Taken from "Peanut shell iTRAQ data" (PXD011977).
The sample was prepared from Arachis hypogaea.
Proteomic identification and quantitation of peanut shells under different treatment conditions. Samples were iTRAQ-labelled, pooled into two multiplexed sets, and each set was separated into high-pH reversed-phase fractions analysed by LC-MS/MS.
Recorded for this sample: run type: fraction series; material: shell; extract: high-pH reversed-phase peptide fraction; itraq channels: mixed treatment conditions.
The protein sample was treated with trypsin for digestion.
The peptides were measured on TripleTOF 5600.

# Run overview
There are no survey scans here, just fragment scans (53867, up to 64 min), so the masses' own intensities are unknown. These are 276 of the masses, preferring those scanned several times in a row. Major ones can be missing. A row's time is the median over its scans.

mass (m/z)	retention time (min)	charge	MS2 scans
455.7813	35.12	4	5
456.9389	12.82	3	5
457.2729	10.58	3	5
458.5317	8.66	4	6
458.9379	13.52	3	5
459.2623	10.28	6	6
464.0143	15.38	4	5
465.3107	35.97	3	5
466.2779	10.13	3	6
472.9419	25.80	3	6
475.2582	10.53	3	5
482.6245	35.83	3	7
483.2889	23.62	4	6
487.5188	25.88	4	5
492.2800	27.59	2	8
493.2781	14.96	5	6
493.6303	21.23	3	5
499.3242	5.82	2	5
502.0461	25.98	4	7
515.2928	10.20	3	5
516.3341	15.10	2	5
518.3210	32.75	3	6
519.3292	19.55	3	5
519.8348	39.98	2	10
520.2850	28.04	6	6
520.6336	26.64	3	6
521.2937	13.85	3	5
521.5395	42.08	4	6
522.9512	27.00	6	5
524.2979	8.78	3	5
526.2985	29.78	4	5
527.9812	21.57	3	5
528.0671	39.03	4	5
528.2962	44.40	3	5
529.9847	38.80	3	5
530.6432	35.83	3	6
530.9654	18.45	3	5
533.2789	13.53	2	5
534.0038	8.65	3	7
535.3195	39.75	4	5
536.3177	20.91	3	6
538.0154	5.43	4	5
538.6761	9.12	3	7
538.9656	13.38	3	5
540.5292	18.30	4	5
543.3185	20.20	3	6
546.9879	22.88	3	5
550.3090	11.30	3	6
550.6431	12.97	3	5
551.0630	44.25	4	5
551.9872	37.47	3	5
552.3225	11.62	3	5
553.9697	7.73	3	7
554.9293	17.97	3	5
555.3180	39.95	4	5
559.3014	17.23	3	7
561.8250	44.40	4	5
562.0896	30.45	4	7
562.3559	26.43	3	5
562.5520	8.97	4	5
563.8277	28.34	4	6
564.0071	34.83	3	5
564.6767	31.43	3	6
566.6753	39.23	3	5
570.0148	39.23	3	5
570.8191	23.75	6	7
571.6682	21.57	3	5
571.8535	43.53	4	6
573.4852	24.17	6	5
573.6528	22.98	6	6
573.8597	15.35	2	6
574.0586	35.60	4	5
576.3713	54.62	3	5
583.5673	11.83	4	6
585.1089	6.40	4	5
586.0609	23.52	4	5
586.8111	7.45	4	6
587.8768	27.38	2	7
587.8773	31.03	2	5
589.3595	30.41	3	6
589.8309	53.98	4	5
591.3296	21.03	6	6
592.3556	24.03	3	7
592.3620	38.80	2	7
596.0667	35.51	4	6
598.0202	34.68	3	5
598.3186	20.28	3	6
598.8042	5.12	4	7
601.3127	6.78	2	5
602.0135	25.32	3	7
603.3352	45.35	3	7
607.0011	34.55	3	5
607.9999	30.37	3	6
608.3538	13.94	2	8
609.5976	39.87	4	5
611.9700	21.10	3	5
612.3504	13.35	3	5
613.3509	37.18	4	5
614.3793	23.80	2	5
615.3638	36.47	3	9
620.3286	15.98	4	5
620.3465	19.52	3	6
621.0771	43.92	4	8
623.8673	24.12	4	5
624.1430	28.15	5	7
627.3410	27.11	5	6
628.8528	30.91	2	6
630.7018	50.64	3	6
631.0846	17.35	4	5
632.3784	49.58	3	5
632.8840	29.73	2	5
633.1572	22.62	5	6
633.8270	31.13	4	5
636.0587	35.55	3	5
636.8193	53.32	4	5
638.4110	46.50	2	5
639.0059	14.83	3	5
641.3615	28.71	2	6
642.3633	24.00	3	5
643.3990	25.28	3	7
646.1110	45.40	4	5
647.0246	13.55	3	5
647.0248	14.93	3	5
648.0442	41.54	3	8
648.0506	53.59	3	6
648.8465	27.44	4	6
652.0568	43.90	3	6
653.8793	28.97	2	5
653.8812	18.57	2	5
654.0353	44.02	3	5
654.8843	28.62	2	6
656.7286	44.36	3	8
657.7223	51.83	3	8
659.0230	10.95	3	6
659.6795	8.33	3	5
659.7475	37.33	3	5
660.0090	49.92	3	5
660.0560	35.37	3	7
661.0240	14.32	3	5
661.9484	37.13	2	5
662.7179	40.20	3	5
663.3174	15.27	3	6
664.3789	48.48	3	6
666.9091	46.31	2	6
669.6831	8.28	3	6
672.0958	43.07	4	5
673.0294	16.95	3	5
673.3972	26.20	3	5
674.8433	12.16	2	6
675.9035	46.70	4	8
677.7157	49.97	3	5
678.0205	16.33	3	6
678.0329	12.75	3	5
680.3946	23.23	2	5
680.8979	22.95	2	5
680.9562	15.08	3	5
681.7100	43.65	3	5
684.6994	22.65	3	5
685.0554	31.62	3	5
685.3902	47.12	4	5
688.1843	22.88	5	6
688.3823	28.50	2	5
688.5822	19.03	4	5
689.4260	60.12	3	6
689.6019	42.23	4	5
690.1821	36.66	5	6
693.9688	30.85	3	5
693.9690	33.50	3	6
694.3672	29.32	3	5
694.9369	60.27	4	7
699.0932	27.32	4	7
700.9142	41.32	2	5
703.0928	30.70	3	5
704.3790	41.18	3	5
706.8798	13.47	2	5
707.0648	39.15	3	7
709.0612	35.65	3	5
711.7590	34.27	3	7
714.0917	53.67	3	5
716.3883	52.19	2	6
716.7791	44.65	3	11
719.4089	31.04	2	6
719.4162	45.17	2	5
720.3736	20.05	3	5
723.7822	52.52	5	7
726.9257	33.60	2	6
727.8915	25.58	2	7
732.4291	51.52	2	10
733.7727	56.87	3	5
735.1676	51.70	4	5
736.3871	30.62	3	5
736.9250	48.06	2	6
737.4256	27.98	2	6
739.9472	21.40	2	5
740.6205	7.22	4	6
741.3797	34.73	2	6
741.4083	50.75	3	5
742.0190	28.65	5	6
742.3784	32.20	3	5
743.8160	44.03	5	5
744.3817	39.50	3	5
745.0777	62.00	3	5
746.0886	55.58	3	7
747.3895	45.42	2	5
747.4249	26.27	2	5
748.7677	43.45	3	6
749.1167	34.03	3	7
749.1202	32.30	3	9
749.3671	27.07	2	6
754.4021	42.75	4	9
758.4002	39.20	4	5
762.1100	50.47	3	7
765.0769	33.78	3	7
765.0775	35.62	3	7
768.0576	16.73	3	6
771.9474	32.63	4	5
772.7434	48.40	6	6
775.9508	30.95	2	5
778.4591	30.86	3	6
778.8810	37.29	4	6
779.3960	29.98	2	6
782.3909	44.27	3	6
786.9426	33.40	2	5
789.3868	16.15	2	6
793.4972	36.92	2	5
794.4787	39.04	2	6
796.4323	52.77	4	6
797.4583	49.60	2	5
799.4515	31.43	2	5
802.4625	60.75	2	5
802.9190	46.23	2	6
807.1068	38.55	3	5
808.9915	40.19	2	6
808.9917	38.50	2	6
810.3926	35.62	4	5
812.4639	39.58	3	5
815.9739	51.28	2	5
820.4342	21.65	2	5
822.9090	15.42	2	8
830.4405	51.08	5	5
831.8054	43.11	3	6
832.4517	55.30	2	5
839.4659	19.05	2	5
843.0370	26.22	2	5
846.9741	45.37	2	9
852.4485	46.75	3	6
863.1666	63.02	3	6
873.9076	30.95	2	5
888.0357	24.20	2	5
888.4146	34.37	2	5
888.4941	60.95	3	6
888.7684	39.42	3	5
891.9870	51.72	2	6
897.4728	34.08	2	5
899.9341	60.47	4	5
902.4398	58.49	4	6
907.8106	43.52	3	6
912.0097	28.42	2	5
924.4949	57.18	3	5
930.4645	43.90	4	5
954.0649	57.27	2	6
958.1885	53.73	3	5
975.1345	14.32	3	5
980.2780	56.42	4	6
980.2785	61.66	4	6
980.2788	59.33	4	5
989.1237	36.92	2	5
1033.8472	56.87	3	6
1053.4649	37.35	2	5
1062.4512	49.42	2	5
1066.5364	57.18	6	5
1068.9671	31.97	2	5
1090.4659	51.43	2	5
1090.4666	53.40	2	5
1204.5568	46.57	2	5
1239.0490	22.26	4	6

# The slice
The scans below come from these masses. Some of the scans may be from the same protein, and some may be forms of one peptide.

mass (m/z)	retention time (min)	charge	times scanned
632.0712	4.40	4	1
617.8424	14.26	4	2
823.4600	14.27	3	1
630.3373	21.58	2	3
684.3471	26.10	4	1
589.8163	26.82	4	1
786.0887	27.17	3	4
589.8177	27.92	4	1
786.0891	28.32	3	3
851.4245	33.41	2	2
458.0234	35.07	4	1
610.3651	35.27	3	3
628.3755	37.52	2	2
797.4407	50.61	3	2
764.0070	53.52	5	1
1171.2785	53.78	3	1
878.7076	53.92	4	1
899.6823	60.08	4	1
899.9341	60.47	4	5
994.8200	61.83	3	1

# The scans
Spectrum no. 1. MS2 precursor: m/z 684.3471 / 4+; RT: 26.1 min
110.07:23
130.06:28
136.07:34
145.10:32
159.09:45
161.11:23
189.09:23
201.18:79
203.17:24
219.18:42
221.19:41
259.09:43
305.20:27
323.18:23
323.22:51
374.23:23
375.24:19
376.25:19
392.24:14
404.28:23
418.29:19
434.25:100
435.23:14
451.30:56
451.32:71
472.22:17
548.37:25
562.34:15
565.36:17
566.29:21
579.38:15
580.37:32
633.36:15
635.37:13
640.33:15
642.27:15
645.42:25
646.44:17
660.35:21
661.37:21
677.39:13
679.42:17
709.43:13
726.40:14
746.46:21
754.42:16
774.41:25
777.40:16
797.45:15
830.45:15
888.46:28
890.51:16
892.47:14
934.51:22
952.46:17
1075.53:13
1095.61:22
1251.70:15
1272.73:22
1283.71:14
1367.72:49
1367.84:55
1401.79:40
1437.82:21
Proposed peptide: (+304.21)-EPENWDEEEDGIWRPPK(+304.21) (firm, 99%)
Assigned peaks: 323.22: y3(2+), 434.25: b1, 451.32: y1, 472.22: int. DGIW, 548.37: y2, 645.42: y3, 660.35: b3, 774.41: b4, 830.45: y11(2+), 1272.73: y8, 1401.79: y9

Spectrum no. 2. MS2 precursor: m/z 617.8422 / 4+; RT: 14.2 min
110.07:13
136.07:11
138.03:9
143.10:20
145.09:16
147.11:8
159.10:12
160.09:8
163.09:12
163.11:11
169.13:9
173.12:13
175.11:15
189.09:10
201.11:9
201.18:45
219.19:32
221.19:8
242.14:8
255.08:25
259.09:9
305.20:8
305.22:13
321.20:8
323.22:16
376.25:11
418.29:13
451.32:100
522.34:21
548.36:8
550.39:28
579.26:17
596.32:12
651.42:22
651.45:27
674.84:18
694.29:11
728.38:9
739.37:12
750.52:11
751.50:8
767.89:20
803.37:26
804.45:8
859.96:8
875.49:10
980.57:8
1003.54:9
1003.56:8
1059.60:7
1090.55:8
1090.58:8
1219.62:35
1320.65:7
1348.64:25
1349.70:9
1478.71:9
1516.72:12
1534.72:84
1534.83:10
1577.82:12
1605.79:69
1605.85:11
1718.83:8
Proposed peptide: (+304.21)-LRGENESEEEGAIVTVK(+304.21) (firm, 99%)
Assigned peaks: 418.29: b1, 451.32: y1, 550.39: y2, 651.42: y3, 674.84: b9(2+), 739.37: b10(2+), 803.37: b12(2+), 1003.54: b6, 1090.58: b7, 1219.62: b8, 1348.64: b9, 1516.72: b11-H2O, 1534.72: b11, 1577.82: y12-NH3, 1605.79: b12, 1718.83: b13

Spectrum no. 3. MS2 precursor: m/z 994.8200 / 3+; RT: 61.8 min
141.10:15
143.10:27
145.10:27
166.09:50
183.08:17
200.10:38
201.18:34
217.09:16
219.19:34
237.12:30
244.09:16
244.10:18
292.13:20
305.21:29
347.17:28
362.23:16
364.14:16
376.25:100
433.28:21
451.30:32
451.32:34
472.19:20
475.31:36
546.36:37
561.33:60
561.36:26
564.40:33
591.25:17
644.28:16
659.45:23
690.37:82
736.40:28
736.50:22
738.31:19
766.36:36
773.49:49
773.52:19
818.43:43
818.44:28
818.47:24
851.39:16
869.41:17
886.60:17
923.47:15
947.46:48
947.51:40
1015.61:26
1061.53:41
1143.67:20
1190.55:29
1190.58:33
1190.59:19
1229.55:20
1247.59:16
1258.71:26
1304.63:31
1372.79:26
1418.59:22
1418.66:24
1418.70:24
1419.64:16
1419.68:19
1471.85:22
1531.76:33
Proposed peptide: (+304.21)-AGQEQENEGGNIFSGFTSEFLAQAF (good, 90%)
Assigned peaks: 166.09: y1, 347.17: y3-H2O, 376.25: b1, 561.33: b3, 690.37: b4, 818.43: b5, 947.46: b6, 1061.53: b7, 1190.55: b8, 1247.59: b9, 1304.63: b10, 1418.66: b11

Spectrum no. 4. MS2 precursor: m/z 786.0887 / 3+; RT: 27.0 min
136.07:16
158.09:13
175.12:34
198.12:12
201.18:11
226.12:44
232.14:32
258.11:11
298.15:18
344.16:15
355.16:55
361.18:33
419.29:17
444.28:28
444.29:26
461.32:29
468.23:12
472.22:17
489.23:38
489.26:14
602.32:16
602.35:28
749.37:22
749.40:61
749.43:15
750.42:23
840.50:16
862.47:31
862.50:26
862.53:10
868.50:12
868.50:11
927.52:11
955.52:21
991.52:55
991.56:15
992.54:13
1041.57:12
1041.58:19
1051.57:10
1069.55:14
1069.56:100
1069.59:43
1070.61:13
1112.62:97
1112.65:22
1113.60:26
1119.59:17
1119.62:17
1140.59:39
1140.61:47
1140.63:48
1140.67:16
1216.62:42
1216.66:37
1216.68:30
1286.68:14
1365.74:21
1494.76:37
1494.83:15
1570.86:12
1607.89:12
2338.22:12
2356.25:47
Proposed peptide: (+304.21)-RPFYSNAPQEIFIQQ(+0.98)GR (firm, 98%)
Assigned peaks: 158.09: y1-NH3, 232.14: y2, 344.16: y3-NH3, 355.16: int. PQE, 361.18: y3, 461.32: b1, 472.22: y4-NH3, 489.23: y4, 602.32: y5, 749.40: y6, 840.50: a4, 862.47: y7, 868.50: b4, 955.52: b5, 991.52: y8, 1041.57: a6, 1051.57: b6-H2O, 1069.56: b6, 1119.59: y9, 1140.61: b7, 1216.62: y10, 1365.74: b9, 1494.76: b10

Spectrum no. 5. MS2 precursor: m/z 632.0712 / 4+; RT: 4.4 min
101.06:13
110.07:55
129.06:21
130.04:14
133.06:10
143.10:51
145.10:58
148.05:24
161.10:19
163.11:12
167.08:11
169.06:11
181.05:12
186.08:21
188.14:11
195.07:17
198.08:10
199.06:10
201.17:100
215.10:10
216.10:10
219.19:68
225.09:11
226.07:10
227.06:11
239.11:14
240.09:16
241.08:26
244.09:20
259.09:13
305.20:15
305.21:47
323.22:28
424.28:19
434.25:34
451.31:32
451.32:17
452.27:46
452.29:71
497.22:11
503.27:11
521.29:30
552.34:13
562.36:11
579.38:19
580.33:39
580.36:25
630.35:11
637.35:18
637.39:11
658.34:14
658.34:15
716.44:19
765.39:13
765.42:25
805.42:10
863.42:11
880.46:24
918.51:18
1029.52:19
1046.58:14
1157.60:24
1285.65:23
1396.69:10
Proposed peptide: (+304.21)-FQGQDQSQQQQDSHQK(+304.21) (firm, 99%)
Assigned peaks: 424.28: a1, 451.32: y1, 452.29: b1, 552.34: a2, 562.36: y2-NH3, 579.38: y2, 580.33: b2, 716.44: y3, 765.42: b4, 863.42: b5-NH3, 880.46: b5, 918.51: y5, 1029.52: y6-NH3, 1046.58: y6, 1157.60: y7-NH3, 1285.65: y8-NH3

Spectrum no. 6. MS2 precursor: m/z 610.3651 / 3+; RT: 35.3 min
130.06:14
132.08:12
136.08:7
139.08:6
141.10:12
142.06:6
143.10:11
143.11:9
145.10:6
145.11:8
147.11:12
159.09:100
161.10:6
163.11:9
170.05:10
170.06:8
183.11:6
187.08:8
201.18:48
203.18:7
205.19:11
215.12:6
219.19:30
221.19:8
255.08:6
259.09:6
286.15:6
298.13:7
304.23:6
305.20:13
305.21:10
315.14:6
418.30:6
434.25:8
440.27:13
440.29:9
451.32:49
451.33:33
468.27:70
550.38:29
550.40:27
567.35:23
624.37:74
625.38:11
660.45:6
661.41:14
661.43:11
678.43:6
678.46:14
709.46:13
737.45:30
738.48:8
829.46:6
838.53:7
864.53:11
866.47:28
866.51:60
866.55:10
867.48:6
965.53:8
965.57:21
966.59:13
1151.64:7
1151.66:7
Proposed peptide: (+304.21)-YVGIEVWQVK(+304.21) (firm, 99%)
Assigned peaks: 136.08: imm(Y), 159.09: imm(W), 305.21: whole tag, 315.14: int. WQ, 451.32: y1, 468.27: b1, 550.38: y2, 567.35: b2, 624.37: b3, 661.41: y3-NH3, 709.46: a4, 737.45: b4, 864.53: y4, 866.51: b5, 965.57: b6, 1151.64: b7

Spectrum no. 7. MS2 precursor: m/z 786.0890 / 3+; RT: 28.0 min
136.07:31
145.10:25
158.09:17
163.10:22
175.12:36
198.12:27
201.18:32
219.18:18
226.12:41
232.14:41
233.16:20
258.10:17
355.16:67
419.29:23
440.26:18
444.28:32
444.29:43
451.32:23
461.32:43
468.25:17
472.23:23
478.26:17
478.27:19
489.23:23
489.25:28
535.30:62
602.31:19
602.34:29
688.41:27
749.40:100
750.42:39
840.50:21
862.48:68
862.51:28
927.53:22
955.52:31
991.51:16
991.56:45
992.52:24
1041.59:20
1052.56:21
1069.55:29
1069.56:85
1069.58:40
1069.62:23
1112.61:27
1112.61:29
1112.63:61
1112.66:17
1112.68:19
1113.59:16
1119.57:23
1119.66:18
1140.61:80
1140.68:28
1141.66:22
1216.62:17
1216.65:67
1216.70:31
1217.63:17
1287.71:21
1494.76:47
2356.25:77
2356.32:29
The same precursor as scan 4. The peaks in common include scan 4's b10, y2, y4, y6, y7, y8, y9 and y10.
Proposed peptide: (+304.21)-RPFYSNAPQEIFIQQ(+0.98)GR (fair, 80%) or (+304.21)-RPFYSNAPQEIFIQ(+0.98)QGR (speculative, 15%)
Assigned peaks (best match): 175.12: y1, 232.14: y2, 355.16: int. PQE, 461.32: b1, 468.25: int. PQEI, 478.27: b5(2+), 489.23: y4, 535.30: b6(2+), 688.41: b3-NH3, 749.40: y6, 862.48: y7, 927.53: a5, 955.52: b5, 991.51: y8, 1052.56: b6-NH3, 1069.58: b6, 1112.61: a7, 1119.57: y9, 1140.61: b7, 1216.62: y10, 1217.63: y10 isotope, 1494.76: b10

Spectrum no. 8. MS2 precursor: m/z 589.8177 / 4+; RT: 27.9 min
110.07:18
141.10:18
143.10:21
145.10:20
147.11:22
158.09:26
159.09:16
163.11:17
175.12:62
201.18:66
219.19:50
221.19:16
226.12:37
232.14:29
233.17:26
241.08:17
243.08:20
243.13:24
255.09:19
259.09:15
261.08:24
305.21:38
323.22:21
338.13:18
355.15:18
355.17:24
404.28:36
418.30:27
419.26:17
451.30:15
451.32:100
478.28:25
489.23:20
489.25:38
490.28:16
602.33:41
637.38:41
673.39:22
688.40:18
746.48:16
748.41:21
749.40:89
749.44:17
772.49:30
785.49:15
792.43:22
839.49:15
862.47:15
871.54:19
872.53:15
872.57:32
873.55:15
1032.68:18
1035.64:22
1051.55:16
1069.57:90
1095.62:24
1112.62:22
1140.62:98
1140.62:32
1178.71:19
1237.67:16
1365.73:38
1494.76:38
Same neutral mass as scan 4, at another charge. Shared peaks include that scan's b6, b7, b9, b10, y2, y5, y6 and y7.
Proposed peptide: (+304.21)-RPFYSNAPQEIFIQQ(+0.98)GR (fair, 70%) or (+304.21)-RPFYSNAPQEIFIQ(+0.98)QGR (speculative, 25%)
Assigned peaks (best match): 158.09: y1-NH3, 175.12: y1, 232.14: y2, 478.28: b5(2+), 602.33: y5, 688.40: b3-NH3, 749.40: y6, 862.47: y7, 1051.55: b6-H2O, 1069.57: b6, 1112.62: a7, 1140.62: b7, 1237.67: b8, 1365.73: b9, 1494.76: b10

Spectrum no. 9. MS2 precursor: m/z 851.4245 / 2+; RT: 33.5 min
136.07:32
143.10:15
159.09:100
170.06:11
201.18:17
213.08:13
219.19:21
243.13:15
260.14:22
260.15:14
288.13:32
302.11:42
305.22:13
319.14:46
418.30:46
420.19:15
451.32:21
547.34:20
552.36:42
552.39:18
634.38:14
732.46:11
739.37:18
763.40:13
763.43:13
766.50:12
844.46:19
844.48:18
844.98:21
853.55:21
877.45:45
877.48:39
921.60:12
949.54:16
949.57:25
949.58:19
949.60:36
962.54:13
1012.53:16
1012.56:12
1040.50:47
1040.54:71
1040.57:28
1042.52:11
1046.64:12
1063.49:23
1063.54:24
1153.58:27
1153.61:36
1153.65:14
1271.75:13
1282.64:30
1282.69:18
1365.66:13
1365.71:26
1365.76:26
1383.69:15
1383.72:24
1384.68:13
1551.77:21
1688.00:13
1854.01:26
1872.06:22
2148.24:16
Proposed peptide: (+304.21)-IESEGGYIETWN (tentative, 50%) or (+304.21)-LESEGGYIETWN (tentative, 50%)
Assigned peaks (best match): 302.11: y2-NH3, 319.14: y2, 418.30: b1, 420.19: y3, 547.34: b2, 634.38: b3, 763.40: b4, 877.45: b6, 1012.53: a7, 1040.50: b7, 1153.61: b8, 1282.64: b9, 1383.69: b10, 1551.77: b11-H2O

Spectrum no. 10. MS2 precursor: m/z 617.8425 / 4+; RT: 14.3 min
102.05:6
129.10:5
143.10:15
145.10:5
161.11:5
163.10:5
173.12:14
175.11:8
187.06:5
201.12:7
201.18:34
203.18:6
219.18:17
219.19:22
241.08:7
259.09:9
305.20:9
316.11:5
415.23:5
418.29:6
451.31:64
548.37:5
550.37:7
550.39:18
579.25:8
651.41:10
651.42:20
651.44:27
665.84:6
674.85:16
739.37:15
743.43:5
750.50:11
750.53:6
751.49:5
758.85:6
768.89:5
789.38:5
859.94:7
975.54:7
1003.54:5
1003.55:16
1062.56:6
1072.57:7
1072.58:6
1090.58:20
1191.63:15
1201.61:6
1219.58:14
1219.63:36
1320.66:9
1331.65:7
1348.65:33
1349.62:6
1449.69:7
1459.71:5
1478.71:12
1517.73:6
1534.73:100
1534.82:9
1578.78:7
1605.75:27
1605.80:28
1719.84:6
Same precursor as scan 2 and at about the same time. The peaks in common include that scan's b7, b8, b9, b10(2+), b11, b12, y1 and y2.
Proposed peptide: (+304.21)-LRGENESEEEGAIVTVK(+304.21) (firm, 99%)
Assigned peaks: 259.09: int. EE, 418.29: b1, 451.31: y1, 550.39: y2, 651.44: y3, 665.84: b9-H2O(2+), 739.37: b10(2+), 743.43: b4-NH3, 750.50: y4, 758.85: b11-H2O(2+), 859.94: b13(2+), 1003.55: b6, 1072.57: b7-H2O, 1090.58: b7, 1191.63: a8, 1201.61: b8-H2O, 1219.63: b8, 1331.65: b9-NH3, 1348.65: b9, 1459.71: b10-H2O, 1517.73: b11-NH3, 1534.73: b11, 1605.75: b12

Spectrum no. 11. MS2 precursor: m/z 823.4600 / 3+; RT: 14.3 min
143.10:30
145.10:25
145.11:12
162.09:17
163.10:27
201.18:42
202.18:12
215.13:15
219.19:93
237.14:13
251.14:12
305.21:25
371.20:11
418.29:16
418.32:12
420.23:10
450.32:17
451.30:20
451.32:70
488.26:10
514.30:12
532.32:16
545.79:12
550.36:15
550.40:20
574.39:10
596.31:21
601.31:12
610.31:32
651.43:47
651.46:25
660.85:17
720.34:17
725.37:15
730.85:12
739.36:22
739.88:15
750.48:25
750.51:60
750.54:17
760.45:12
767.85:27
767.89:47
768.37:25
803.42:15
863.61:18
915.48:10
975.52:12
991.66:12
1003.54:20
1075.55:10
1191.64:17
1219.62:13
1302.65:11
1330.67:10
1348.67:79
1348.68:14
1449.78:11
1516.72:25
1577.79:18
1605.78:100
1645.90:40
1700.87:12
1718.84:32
Same neutral mass as scan 10, in a different charge state and at about the same time. Recurring here: that scan's b6, b8, b9, b10(2+), b12, y1, y2 and y4.
Proposed peptide: (+304.21)-LRGENESEEEGAIVTVK(+304.21) (firm, 99%)
Assigned peaks: 305.21: whole tag, 418.29: b1, 451.32: y1, 545.79: b7(2+), 550.40: y2, 574.39: b2, 601.31: b8-H2O(2+), 610.31: b8(2+), 651.43: y3, 730.85: b10-NH3(2+), 739.36: b10(2+), 750.51: y4, 760.45: b4, 767.85: b11(2+), 991.66: y7, 1003.54: b6, 1219.62: b8, 1330.67: b9-H2O, 1348.67: b9, 1516.72: b11-H2O, 1577.79: y12-NH3, 1605.78: b12, 1700.87: b13-H2O, 1718.84: b13

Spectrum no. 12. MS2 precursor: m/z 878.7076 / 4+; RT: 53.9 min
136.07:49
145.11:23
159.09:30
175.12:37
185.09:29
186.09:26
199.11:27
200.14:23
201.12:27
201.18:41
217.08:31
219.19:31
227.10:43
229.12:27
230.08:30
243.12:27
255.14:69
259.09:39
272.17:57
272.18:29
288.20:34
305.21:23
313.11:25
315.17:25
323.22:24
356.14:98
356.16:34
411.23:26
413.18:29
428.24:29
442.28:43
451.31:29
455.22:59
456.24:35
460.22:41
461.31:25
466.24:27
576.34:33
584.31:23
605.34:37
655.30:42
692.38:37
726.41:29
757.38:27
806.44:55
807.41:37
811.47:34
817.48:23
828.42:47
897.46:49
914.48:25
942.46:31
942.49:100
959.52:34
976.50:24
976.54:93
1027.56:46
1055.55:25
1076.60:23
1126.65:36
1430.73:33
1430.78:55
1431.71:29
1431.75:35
Proposed peptide: TDSRPSIANLAGENSIIDNLPEEVVANSYGLPR (good, 90%)
Assigned peaks: 175.12: y1, 217.08: b2, 255.14: y2-NH3, 272.17: y2, 315.17: int. NSI, 442.28: y4, 460.22: b4, 605.34: y5, 692.38: y6, 757.38: b7, 828.42: b8, 942.46: b9, 976.54: y9, 1027.56: a10, 1055.55: b10, 1430.73: y13

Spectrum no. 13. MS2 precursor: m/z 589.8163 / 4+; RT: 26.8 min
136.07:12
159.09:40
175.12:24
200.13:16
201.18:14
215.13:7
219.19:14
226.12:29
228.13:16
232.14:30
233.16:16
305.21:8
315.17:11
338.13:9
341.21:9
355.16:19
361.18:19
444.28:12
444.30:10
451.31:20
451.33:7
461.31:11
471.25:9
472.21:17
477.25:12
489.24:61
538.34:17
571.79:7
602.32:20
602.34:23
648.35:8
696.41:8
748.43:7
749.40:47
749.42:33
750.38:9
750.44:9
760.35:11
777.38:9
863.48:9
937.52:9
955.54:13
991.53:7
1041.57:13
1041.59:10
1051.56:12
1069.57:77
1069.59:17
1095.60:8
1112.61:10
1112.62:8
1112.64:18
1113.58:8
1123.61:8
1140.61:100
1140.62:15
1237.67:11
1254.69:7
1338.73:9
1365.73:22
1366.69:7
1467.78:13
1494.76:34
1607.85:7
Same neutral mass as scan 4, in a different charge state and at about the same time. Recurring here: that scan's b9, b10, y2, y3, y4, y5, y6 and y8.
Proposed peptide: (+304.21)-RPFYSNAPQEIFIQQ(+0.98)GR (good, 95%)
Assigned peaks: 175.12: y1, 232.14: y2, 305.21: whole tag, 355.16: int. PQE, 361.18: y3, 461.31: b1, 472.21: y4-NH3, 489.24: y4, 602.32: y5, 749.40: y6, 937.52: b5-H2O, 955.54: b5, 991.53: y8, 1041.57: a6, 1051.56: b6-H2O, 1069.57: b6, 1112.61: a7, 1140.61: b7, 1237.67: b8, 1365.73: b9, 1494.76: b10, 1607.85: b11

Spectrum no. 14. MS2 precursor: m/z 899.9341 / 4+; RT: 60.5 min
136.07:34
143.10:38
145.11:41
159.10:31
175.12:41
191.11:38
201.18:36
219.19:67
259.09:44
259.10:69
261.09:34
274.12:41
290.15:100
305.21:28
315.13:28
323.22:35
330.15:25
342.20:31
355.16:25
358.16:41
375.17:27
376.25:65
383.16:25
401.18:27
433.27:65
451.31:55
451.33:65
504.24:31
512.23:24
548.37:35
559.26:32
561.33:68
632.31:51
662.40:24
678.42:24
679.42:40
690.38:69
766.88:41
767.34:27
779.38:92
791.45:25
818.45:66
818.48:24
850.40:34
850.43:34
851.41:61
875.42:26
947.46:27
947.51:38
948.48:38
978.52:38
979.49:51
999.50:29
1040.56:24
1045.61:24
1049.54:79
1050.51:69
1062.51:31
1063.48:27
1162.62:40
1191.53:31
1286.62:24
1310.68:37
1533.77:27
Against scan 3, this peptide measures about 614.27 Da heavier. Recurring here: scan 3's b1, b3, b4 and b6.
Proposed peptide: (+304.21)-AGQEQEN(+0.98)EGGNIFSGFTSEFLAQAFQVDDR (fair, 75%) or (+304.21)-AGQEQENEGGNIFSGFTSEFLAQAFQVDDR as its M+1 isotope (speculative, 10%)
Assigned peaks (best match): 175.12: y1, 290.15: y2, 376.25: b1, 433.27: b2, 504.24: y4, 561.33: b3, 632.31: y5, 690.38: b4, 779.38: y6, 850.40: y7, 947.46: b6, 1062.51: b7, 1191.53: b8

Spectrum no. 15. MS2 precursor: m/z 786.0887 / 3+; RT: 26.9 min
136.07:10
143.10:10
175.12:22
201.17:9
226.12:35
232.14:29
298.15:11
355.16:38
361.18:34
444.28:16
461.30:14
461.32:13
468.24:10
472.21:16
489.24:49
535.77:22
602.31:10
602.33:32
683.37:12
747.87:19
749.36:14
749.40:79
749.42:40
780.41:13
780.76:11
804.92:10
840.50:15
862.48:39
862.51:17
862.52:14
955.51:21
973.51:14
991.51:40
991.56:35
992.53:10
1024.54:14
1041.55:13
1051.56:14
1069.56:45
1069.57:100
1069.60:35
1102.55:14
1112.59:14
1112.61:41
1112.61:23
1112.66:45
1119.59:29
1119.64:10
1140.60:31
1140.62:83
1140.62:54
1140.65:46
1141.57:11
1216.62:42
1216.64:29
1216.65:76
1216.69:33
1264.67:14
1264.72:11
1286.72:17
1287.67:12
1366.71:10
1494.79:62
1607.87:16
Same precursor as scan 4 and at about the same time. The peaks in common include scan 4's y3, y4, y5, y6, y7, y8, y9 and y10.
Proposed peptide: (+304.21)-RPFYSNAPQEIFIQQ(+0.98)GR (good, 95%)
Assigned peaks: 136.07: imm(Y), 175.12: y1, 232.14: y2, 355.16: int. PQE, 361.18: y3, 461.32: b1, 472.21: y4-NH3, 489.24: y4, 602.33: y5, 683.37: b9(2+), 749.40: y6, 780.41: prec-NH3(3+), 862.48: y7, 955.51: b5, 973.51: y8-H2O, 991.51: y8, 1051.56: b6-H2O, 1069.57: b6, 1102.55: y9-NH3, 1112.61: a7, 1119.59: y9, 1140.62: b7, 1216.64: y10, 1287.67: y11, 1494.79: b10, 1607.87: b11

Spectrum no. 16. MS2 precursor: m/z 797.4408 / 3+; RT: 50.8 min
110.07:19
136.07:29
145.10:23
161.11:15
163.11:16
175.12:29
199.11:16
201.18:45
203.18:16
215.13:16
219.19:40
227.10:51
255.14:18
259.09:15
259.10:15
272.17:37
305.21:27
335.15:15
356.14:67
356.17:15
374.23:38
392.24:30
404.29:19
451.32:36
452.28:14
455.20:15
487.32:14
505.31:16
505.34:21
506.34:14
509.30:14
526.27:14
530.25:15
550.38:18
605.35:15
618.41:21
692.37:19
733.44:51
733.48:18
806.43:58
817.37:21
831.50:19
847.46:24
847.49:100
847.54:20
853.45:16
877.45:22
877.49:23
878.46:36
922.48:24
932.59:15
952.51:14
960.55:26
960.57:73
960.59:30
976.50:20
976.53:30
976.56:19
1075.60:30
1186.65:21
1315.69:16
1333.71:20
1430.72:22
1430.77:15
Compared with scan 12, the neutral mass is about 1121.50 Da lighter. Shared peaks include that scan's y1, y2, y5, y6, y9 and y13.
Proposed peptide: (+304.21)-SIIDNLPEEVVANSYGLPR (firm, 99%)
Assigned peaks: 175.12: y1, 255.14: y2-NH3, 272.17: y2, 305.21: whole tag, 356.14: int. PEE, 392.24: b1, 487.32: b2-H2O, 605.35: y5, 618.41: b3, 692.37: y6, 733.44: b4, 806.43: y7, 847.49: b5, 877.45: y8, 960.57: b6, 976.53: y9, 1075.60: y10, 1186.65: b8, 1315.69: b9, 1430.72: y13

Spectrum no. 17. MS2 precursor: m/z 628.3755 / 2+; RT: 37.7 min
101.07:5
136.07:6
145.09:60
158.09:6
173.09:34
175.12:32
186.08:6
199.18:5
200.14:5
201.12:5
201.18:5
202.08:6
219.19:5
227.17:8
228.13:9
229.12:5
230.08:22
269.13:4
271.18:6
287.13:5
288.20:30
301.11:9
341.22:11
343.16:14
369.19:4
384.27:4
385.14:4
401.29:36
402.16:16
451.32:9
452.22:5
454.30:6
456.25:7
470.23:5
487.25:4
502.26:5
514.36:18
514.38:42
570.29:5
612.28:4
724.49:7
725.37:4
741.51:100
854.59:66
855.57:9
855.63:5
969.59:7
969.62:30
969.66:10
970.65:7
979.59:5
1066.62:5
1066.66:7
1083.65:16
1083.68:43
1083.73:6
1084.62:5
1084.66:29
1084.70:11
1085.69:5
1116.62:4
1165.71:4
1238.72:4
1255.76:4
Proposed peptide: TANDLNLLILR (firm, 99%)
Assigned peaks: 158.09: y1-NH3, 173.09: b2, 175.12: y1, 228.13: int. LN, 229.12: int. DL, 269.13: b3-H2O, 271.18: y2-NH3, 287.13: b3, 288.20: y2, 341.22: int. LNL, 343.16: int. NDL, 384.27: y3-NH3, 385.14: b4-NH3, 401.29: y3, 402.16: b4, 456.25: int. DLNL, 514.38: y4, 612.28: b6-NH3, 724.49: y6-NH3, 741.51: y6, 854.59: y7, 969.62: y8, 1066.62: y9-NH3, 1083.65: y9

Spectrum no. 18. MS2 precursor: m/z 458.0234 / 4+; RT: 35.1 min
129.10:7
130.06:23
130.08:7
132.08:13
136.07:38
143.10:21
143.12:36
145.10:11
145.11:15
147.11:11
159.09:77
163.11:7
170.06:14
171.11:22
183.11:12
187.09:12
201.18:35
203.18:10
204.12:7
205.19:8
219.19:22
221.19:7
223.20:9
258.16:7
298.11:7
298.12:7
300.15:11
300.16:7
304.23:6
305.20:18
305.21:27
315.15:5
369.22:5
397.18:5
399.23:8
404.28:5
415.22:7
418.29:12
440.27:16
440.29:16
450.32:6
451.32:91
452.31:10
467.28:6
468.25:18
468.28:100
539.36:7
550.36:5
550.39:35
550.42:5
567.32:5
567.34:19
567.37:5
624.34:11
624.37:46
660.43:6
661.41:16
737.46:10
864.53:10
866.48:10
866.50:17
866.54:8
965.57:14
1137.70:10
The same neutral mass as scan 6, in a different charge state and at about the same time. Shared peaks include that scan's b2, b3, b4, b5, b6, y1, y2 and y4.
Proposed peptide: (+304.21)-YVGIEVWQVK(+304.21) (firm, 99%)
Assigned peaks: 136.07: imm(Y), 399.23: int. VGIE, 451.32: y1, 468.28: b1, 539.36: a2, 550.39: y2, 567.34: b2, 624.37: b3, 661.41: y3-NH3, 737.46: b4, 864.53: y4, 866.50: b5, 965.57: b6

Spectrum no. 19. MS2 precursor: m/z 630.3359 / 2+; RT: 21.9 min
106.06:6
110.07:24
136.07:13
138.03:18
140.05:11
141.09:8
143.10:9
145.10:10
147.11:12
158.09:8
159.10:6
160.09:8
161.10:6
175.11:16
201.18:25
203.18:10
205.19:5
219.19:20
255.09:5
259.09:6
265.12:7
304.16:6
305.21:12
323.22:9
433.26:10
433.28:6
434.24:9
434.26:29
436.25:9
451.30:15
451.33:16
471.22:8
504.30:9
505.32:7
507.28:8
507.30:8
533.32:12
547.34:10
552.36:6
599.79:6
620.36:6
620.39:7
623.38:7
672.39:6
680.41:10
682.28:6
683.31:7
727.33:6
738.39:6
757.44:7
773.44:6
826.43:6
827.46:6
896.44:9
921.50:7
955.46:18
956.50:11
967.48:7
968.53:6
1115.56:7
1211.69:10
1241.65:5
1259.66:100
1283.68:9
Proposed peptide: (+304.21)-EVFFEER (speculative, 35%)
Assigned peaks: 158.09: y1-NH3, 304.16: y2, 434.26: b1, 533.32: b2, 680.41: b3, 727.33: y5, 826.43: y6, 827.46: b4, 956.50: b5

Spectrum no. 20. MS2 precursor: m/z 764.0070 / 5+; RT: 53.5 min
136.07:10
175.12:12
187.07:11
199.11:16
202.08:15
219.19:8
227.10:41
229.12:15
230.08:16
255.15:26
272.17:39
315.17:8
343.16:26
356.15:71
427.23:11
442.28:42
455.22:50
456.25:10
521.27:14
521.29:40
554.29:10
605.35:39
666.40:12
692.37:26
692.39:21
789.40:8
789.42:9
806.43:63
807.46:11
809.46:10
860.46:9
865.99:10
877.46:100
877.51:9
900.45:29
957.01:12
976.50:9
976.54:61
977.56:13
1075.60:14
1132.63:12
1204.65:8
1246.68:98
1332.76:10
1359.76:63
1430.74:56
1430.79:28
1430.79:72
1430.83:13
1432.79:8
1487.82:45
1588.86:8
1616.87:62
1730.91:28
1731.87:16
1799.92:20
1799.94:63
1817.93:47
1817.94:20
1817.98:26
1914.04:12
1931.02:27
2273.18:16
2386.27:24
Relative to scan 12, the neutral mass is about 304.20 Da heavier. Recurring here: scan 12's y1, y2, y4, y5, y6, y9 and y13. Shifted by that mass: that scan's b2 to 521.29, b8 to 1132.63, b9 to 1246.68, b10 to 1359.76.
Proposed peptide: (+304.21)-TDSRPSIANLAGENSIIDNLPEEVVANSYGLPR (firm, 99%)
Assigned peaks: 136.07: imm(Y), 175.12: y1, 199.11: int. PE-CO, 227.10: int. PE, 229.12: int. ID, 230.08: int. DN, 255.15: y2-NH3, 272.17: y2, 315.17: int. NSI, 343.16: int. IDN, 356.15: int. PEE, 442.28: y4, 455.22: int. PEEV, 456.25: int. IIDN, 521.29: b2, 605.35: y5, 692.37: y6, 789.40: y7-NH3, 806.43: y7, 877.46: y8, 900.45: b15-H2O(2+), 957.01: b16-H2O(2+), 976.54: y9, 1075.60: y10, 1132.63: b8, 1204.65: y11, 1246.68: b9, 1359.76: b10, 1430.74: y13, 1430.79: b11, 1487.82: b12, 1616.87: b13, 1730.91: b14, 1799.92: b15-H2O, 1817.93: b15, 1914.04: b16-NH3, 1931.02: b16, 2273.18: b19, 2386.27: b20

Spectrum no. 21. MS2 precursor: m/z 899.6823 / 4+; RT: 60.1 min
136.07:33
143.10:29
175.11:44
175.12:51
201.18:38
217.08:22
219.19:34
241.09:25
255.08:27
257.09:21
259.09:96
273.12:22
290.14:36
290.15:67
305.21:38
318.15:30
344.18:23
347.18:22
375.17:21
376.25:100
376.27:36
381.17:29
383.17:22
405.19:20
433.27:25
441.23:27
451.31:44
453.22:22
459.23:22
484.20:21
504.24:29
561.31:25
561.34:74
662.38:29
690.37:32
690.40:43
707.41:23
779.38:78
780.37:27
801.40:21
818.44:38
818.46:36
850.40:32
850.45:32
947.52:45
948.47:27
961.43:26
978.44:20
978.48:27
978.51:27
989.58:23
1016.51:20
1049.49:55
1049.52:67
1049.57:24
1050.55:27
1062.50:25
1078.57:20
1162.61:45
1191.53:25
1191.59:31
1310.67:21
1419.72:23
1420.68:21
Compared with scan 3, this peptide measures about 613.26 Da heavier. The peaks in common include that scan's b1, b3, b4 and b5.
Proposed peptide: (+304.21)-AGQEQENEGGNIFSGFTSEFLAQAFQVDDR (good, 90%)
Assigned peaks: 175.12: y1, 273.12: y2-NH3, 290.15: y2, 376.25: b1, 433.27: b2, 504.24: y4, 561.34: b3, 662.38: a4, 690.37: b4, 779.38: y6, 801.40: b5-NH3, 818.44: b5, 850.40: y7, 961.43: y8-NH3, 978.48: y8, 1049.49: y9, 1162.61: y10, 1420.68: y12-H2O

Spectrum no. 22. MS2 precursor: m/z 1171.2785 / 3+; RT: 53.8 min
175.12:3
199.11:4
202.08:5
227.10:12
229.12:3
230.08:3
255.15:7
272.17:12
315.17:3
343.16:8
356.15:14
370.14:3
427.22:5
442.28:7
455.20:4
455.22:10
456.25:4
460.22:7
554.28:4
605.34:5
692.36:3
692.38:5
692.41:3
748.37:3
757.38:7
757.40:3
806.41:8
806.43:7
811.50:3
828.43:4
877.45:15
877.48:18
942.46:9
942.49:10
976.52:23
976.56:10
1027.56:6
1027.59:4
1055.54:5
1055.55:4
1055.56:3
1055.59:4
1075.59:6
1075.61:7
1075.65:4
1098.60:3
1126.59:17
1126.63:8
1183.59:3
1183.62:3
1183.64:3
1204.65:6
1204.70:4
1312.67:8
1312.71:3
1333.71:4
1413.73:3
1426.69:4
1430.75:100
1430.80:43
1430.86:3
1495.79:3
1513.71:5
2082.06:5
Same neutral mass as scan 12, in a different charge state and at about the same time. Shared peaks include scan 12's b10, y1, y2, y4, y5, y6, y9 and y13.
Proposed peptide: TDSRPSIANLAGENSIIDNLPEEVVANSYGLPR (firm, 99%)
Assigned peaks: 175.12: y1, 199.11: int. PE-CO, 202.08: int. NS, 227.10: int. PE, 229.12: int. ID, 230.08: int. DN, 255.15: y2-NH3, 272.17: y2, 315.17: int. NSI, 343.16: int. IDN, 356.15: int. PEE, 442.28: y4, 456.25: int. IIDN, 460.22: b4, 554.28: int. PEEVV, 605.34: y5, 692.38: y6, 748.37: b15-H2O(2+), 757.38: b7, 806.41: y7, 828.43: b8, 877.45: y8, 942.46: b9, 976.52: y9, 1027.56: a10, 1055.55: b10, 1075.59: y10, 1098.60: a11, 1126.59: b11, 1183.62: b12, 1204.65: y11, 1312.67: b13, 1413.73: y13-NH3, 1426.69: b14, 1430.75: y13, 1513.71: b15, 2082.06: b20

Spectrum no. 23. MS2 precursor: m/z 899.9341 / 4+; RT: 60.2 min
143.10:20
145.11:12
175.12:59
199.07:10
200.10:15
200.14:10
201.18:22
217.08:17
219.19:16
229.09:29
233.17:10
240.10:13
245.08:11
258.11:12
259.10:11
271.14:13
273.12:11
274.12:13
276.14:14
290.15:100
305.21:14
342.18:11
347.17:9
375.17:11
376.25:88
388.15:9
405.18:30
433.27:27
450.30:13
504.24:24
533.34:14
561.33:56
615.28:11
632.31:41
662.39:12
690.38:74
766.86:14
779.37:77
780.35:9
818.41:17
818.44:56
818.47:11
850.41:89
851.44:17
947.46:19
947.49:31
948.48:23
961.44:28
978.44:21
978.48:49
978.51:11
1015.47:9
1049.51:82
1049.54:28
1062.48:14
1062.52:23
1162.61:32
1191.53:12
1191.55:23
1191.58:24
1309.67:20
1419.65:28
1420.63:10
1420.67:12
Relative to scan 21, the neutral mass is about 1.01 Da heavier. The peaks in common include scan 21's y1, y2, y4, y6, y7, y8, y9 and y10.
Proposed peptide: (+304.21)-AGQEQEN(+0.98)EGGNIFSGFTSEFLAQAFQVDDR (good, 95%)
Assigned peaks: 175.12: y1, 200.10: int. AQ, 217.08: int. SE, 229.09: int. GGN, 240.10: int. QE-H2O, 258.11: int. QE, 271.14: int. AQA, 273.12: y2-NH3, 276.14: int. FQ, 290.15: y2, 342.18: int. GGNI, 376.25: b1, 388.15: y3-NH3, 405.18: y3, 433.27: b2, 504.24: y4, 533.34: a3, 561.33: b3, 615.28: y5-NH3, 632.31: y5, 690.38: b4, 779.37: y6, 818.44: b5, 850.41: y7, 947.46: b6, 961.44: y8-NH3, 978.48: y8, 1049.51: y9, 1062.48: b7, 1162.61: y10, 1191.55: b8, 1309.67: y11, 1419.65: b11, 1420.67: y12-H2O

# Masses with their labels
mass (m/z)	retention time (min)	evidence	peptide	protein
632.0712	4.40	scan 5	(+304.21)-FQGQDQSQQQQDSHQK(+304.21)	Cupin type-1 domain-containing protein (A0A444YLX0)
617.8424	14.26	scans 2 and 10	(+304.21)-LRGENESEEEGAIVTVK(+304.21)	a variant or close relative of Cupin type-1 domain-containing protein (A0A444YLX0)
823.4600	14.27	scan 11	(+304.21)-LRGENESEEEGAIVTVK(+304.21)	a variant or close relative of Cupin type-1 domain-containing protein (A0A444YLX0)
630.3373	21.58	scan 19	(+304.21)-EVFFEER (only a guess)	Calreticulin (A0A445A8Z7), if the peptide is right
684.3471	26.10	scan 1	(+304.21)-EPENWDEEEDGIWRPPK(+304.21)	a variant or close relative of Calreticulin (A0A445A8Z7)
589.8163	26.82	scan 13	(+304.21)-RPFYSNAPQEIFIQQ(+0.98)GR	Cupin type-1 domain-containing protein (A0A444YLX0)
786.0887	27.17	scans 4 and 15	(+304.21)-RPFYSNAPQEIFIQQ(+0.98)GR	Cupin type-1 domain-containing protein (A0A444YLX0)
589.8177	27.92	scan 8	(+304.21)-RPFYSNAPQEIFIQQ(+0.98)GR (site uncertain)	Cupin type-1 domain-containing protein (A0A444YLX0)
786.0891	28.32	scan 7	(+304.21)-RPFYSNAPQEIFIQQ(+0.98)GR (site uncertain)	Cupin type-1 domain-containing protein (A0A444YLX0)
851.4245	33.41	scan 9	(+304.21)-IESEGGYIETWN (I or L uncertain)	Cupin type-1 domain-containing protein (A0A444YLX0)
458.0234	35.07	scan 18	(+304.21)-YVGIEVWQVK(+304.21)	Calreticulin (A0A445A8Z7)
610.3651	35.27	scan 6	(+304.21)-YVGIEVWQVK(+304.21)	Calreticulin (A0A445A8Z7)
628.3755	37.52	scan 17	TANDLNLLILR	a variant or close relative of Cupin type-1 domain-containing protein (A0A444YLX0)
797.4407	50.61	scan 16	(+304.21)-SIIDNLPEEVVANSYGLPR	a variant or close relative of Cupin type-1 domain-containing protein (A0A444YLX0)
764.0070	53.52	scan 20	(+304.21)-TDSRPSIANLAGENSIIDNLPEEVVANSYGLPR	a variant or close relative of Cupin type-1 domain-containing protein (A0A444YLX0)
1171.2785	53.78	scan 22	TDSRPSIANLAGENSIIDNLPEEVVANSYGLPR	a variant or close relative of Cupin type-1 domain-containing protein (A0A444YLX0)
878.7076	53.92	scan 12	TDSRPSIANLAGENSIIDNLPEEVVANSYGLPR	a variant or close relative of Cupin type-1 domain-containing protein (A0A444YLX0)
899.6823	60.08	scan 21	(+304.21)-AGQEQENEGGNIFSGFTSEFLAQAFQVDDR	a variant or close relative of Cupin type-1 domain-containing protein (A0A444YLX0)
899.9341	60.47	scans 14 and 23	(+304.21)-AGQEQEN(+0.98)EGGNIFSGFTSEFLAQAFQVDDR	a variant or close relative of Cupin type-1 domain-containing protein (A0A444YLX0)
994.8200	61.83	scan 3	(+304.21)-AGQEQENEGGNIFSGFTSEFLAQAF	a variant or close relative of Cupin type-1 domain-containing protein (A0A444YLX0)

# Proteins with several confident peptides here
- Scans 1, 6 and 18: 2 peptides of Calreticulin (Ahy_B03g068215, A0A445A8Z7) or of its close relatives. Scan 19 may belong here too.
- Scans 2, 3, 4, 5, 7, 8, 9, 10, 11, 12, 13, 14, 15, 16, 17, 20, 21, 22 and 23: 9 peptides of Cupin type-1 domain-containing protein (Ahy_B06g081740, A0A444YLX0) or of its close relatives.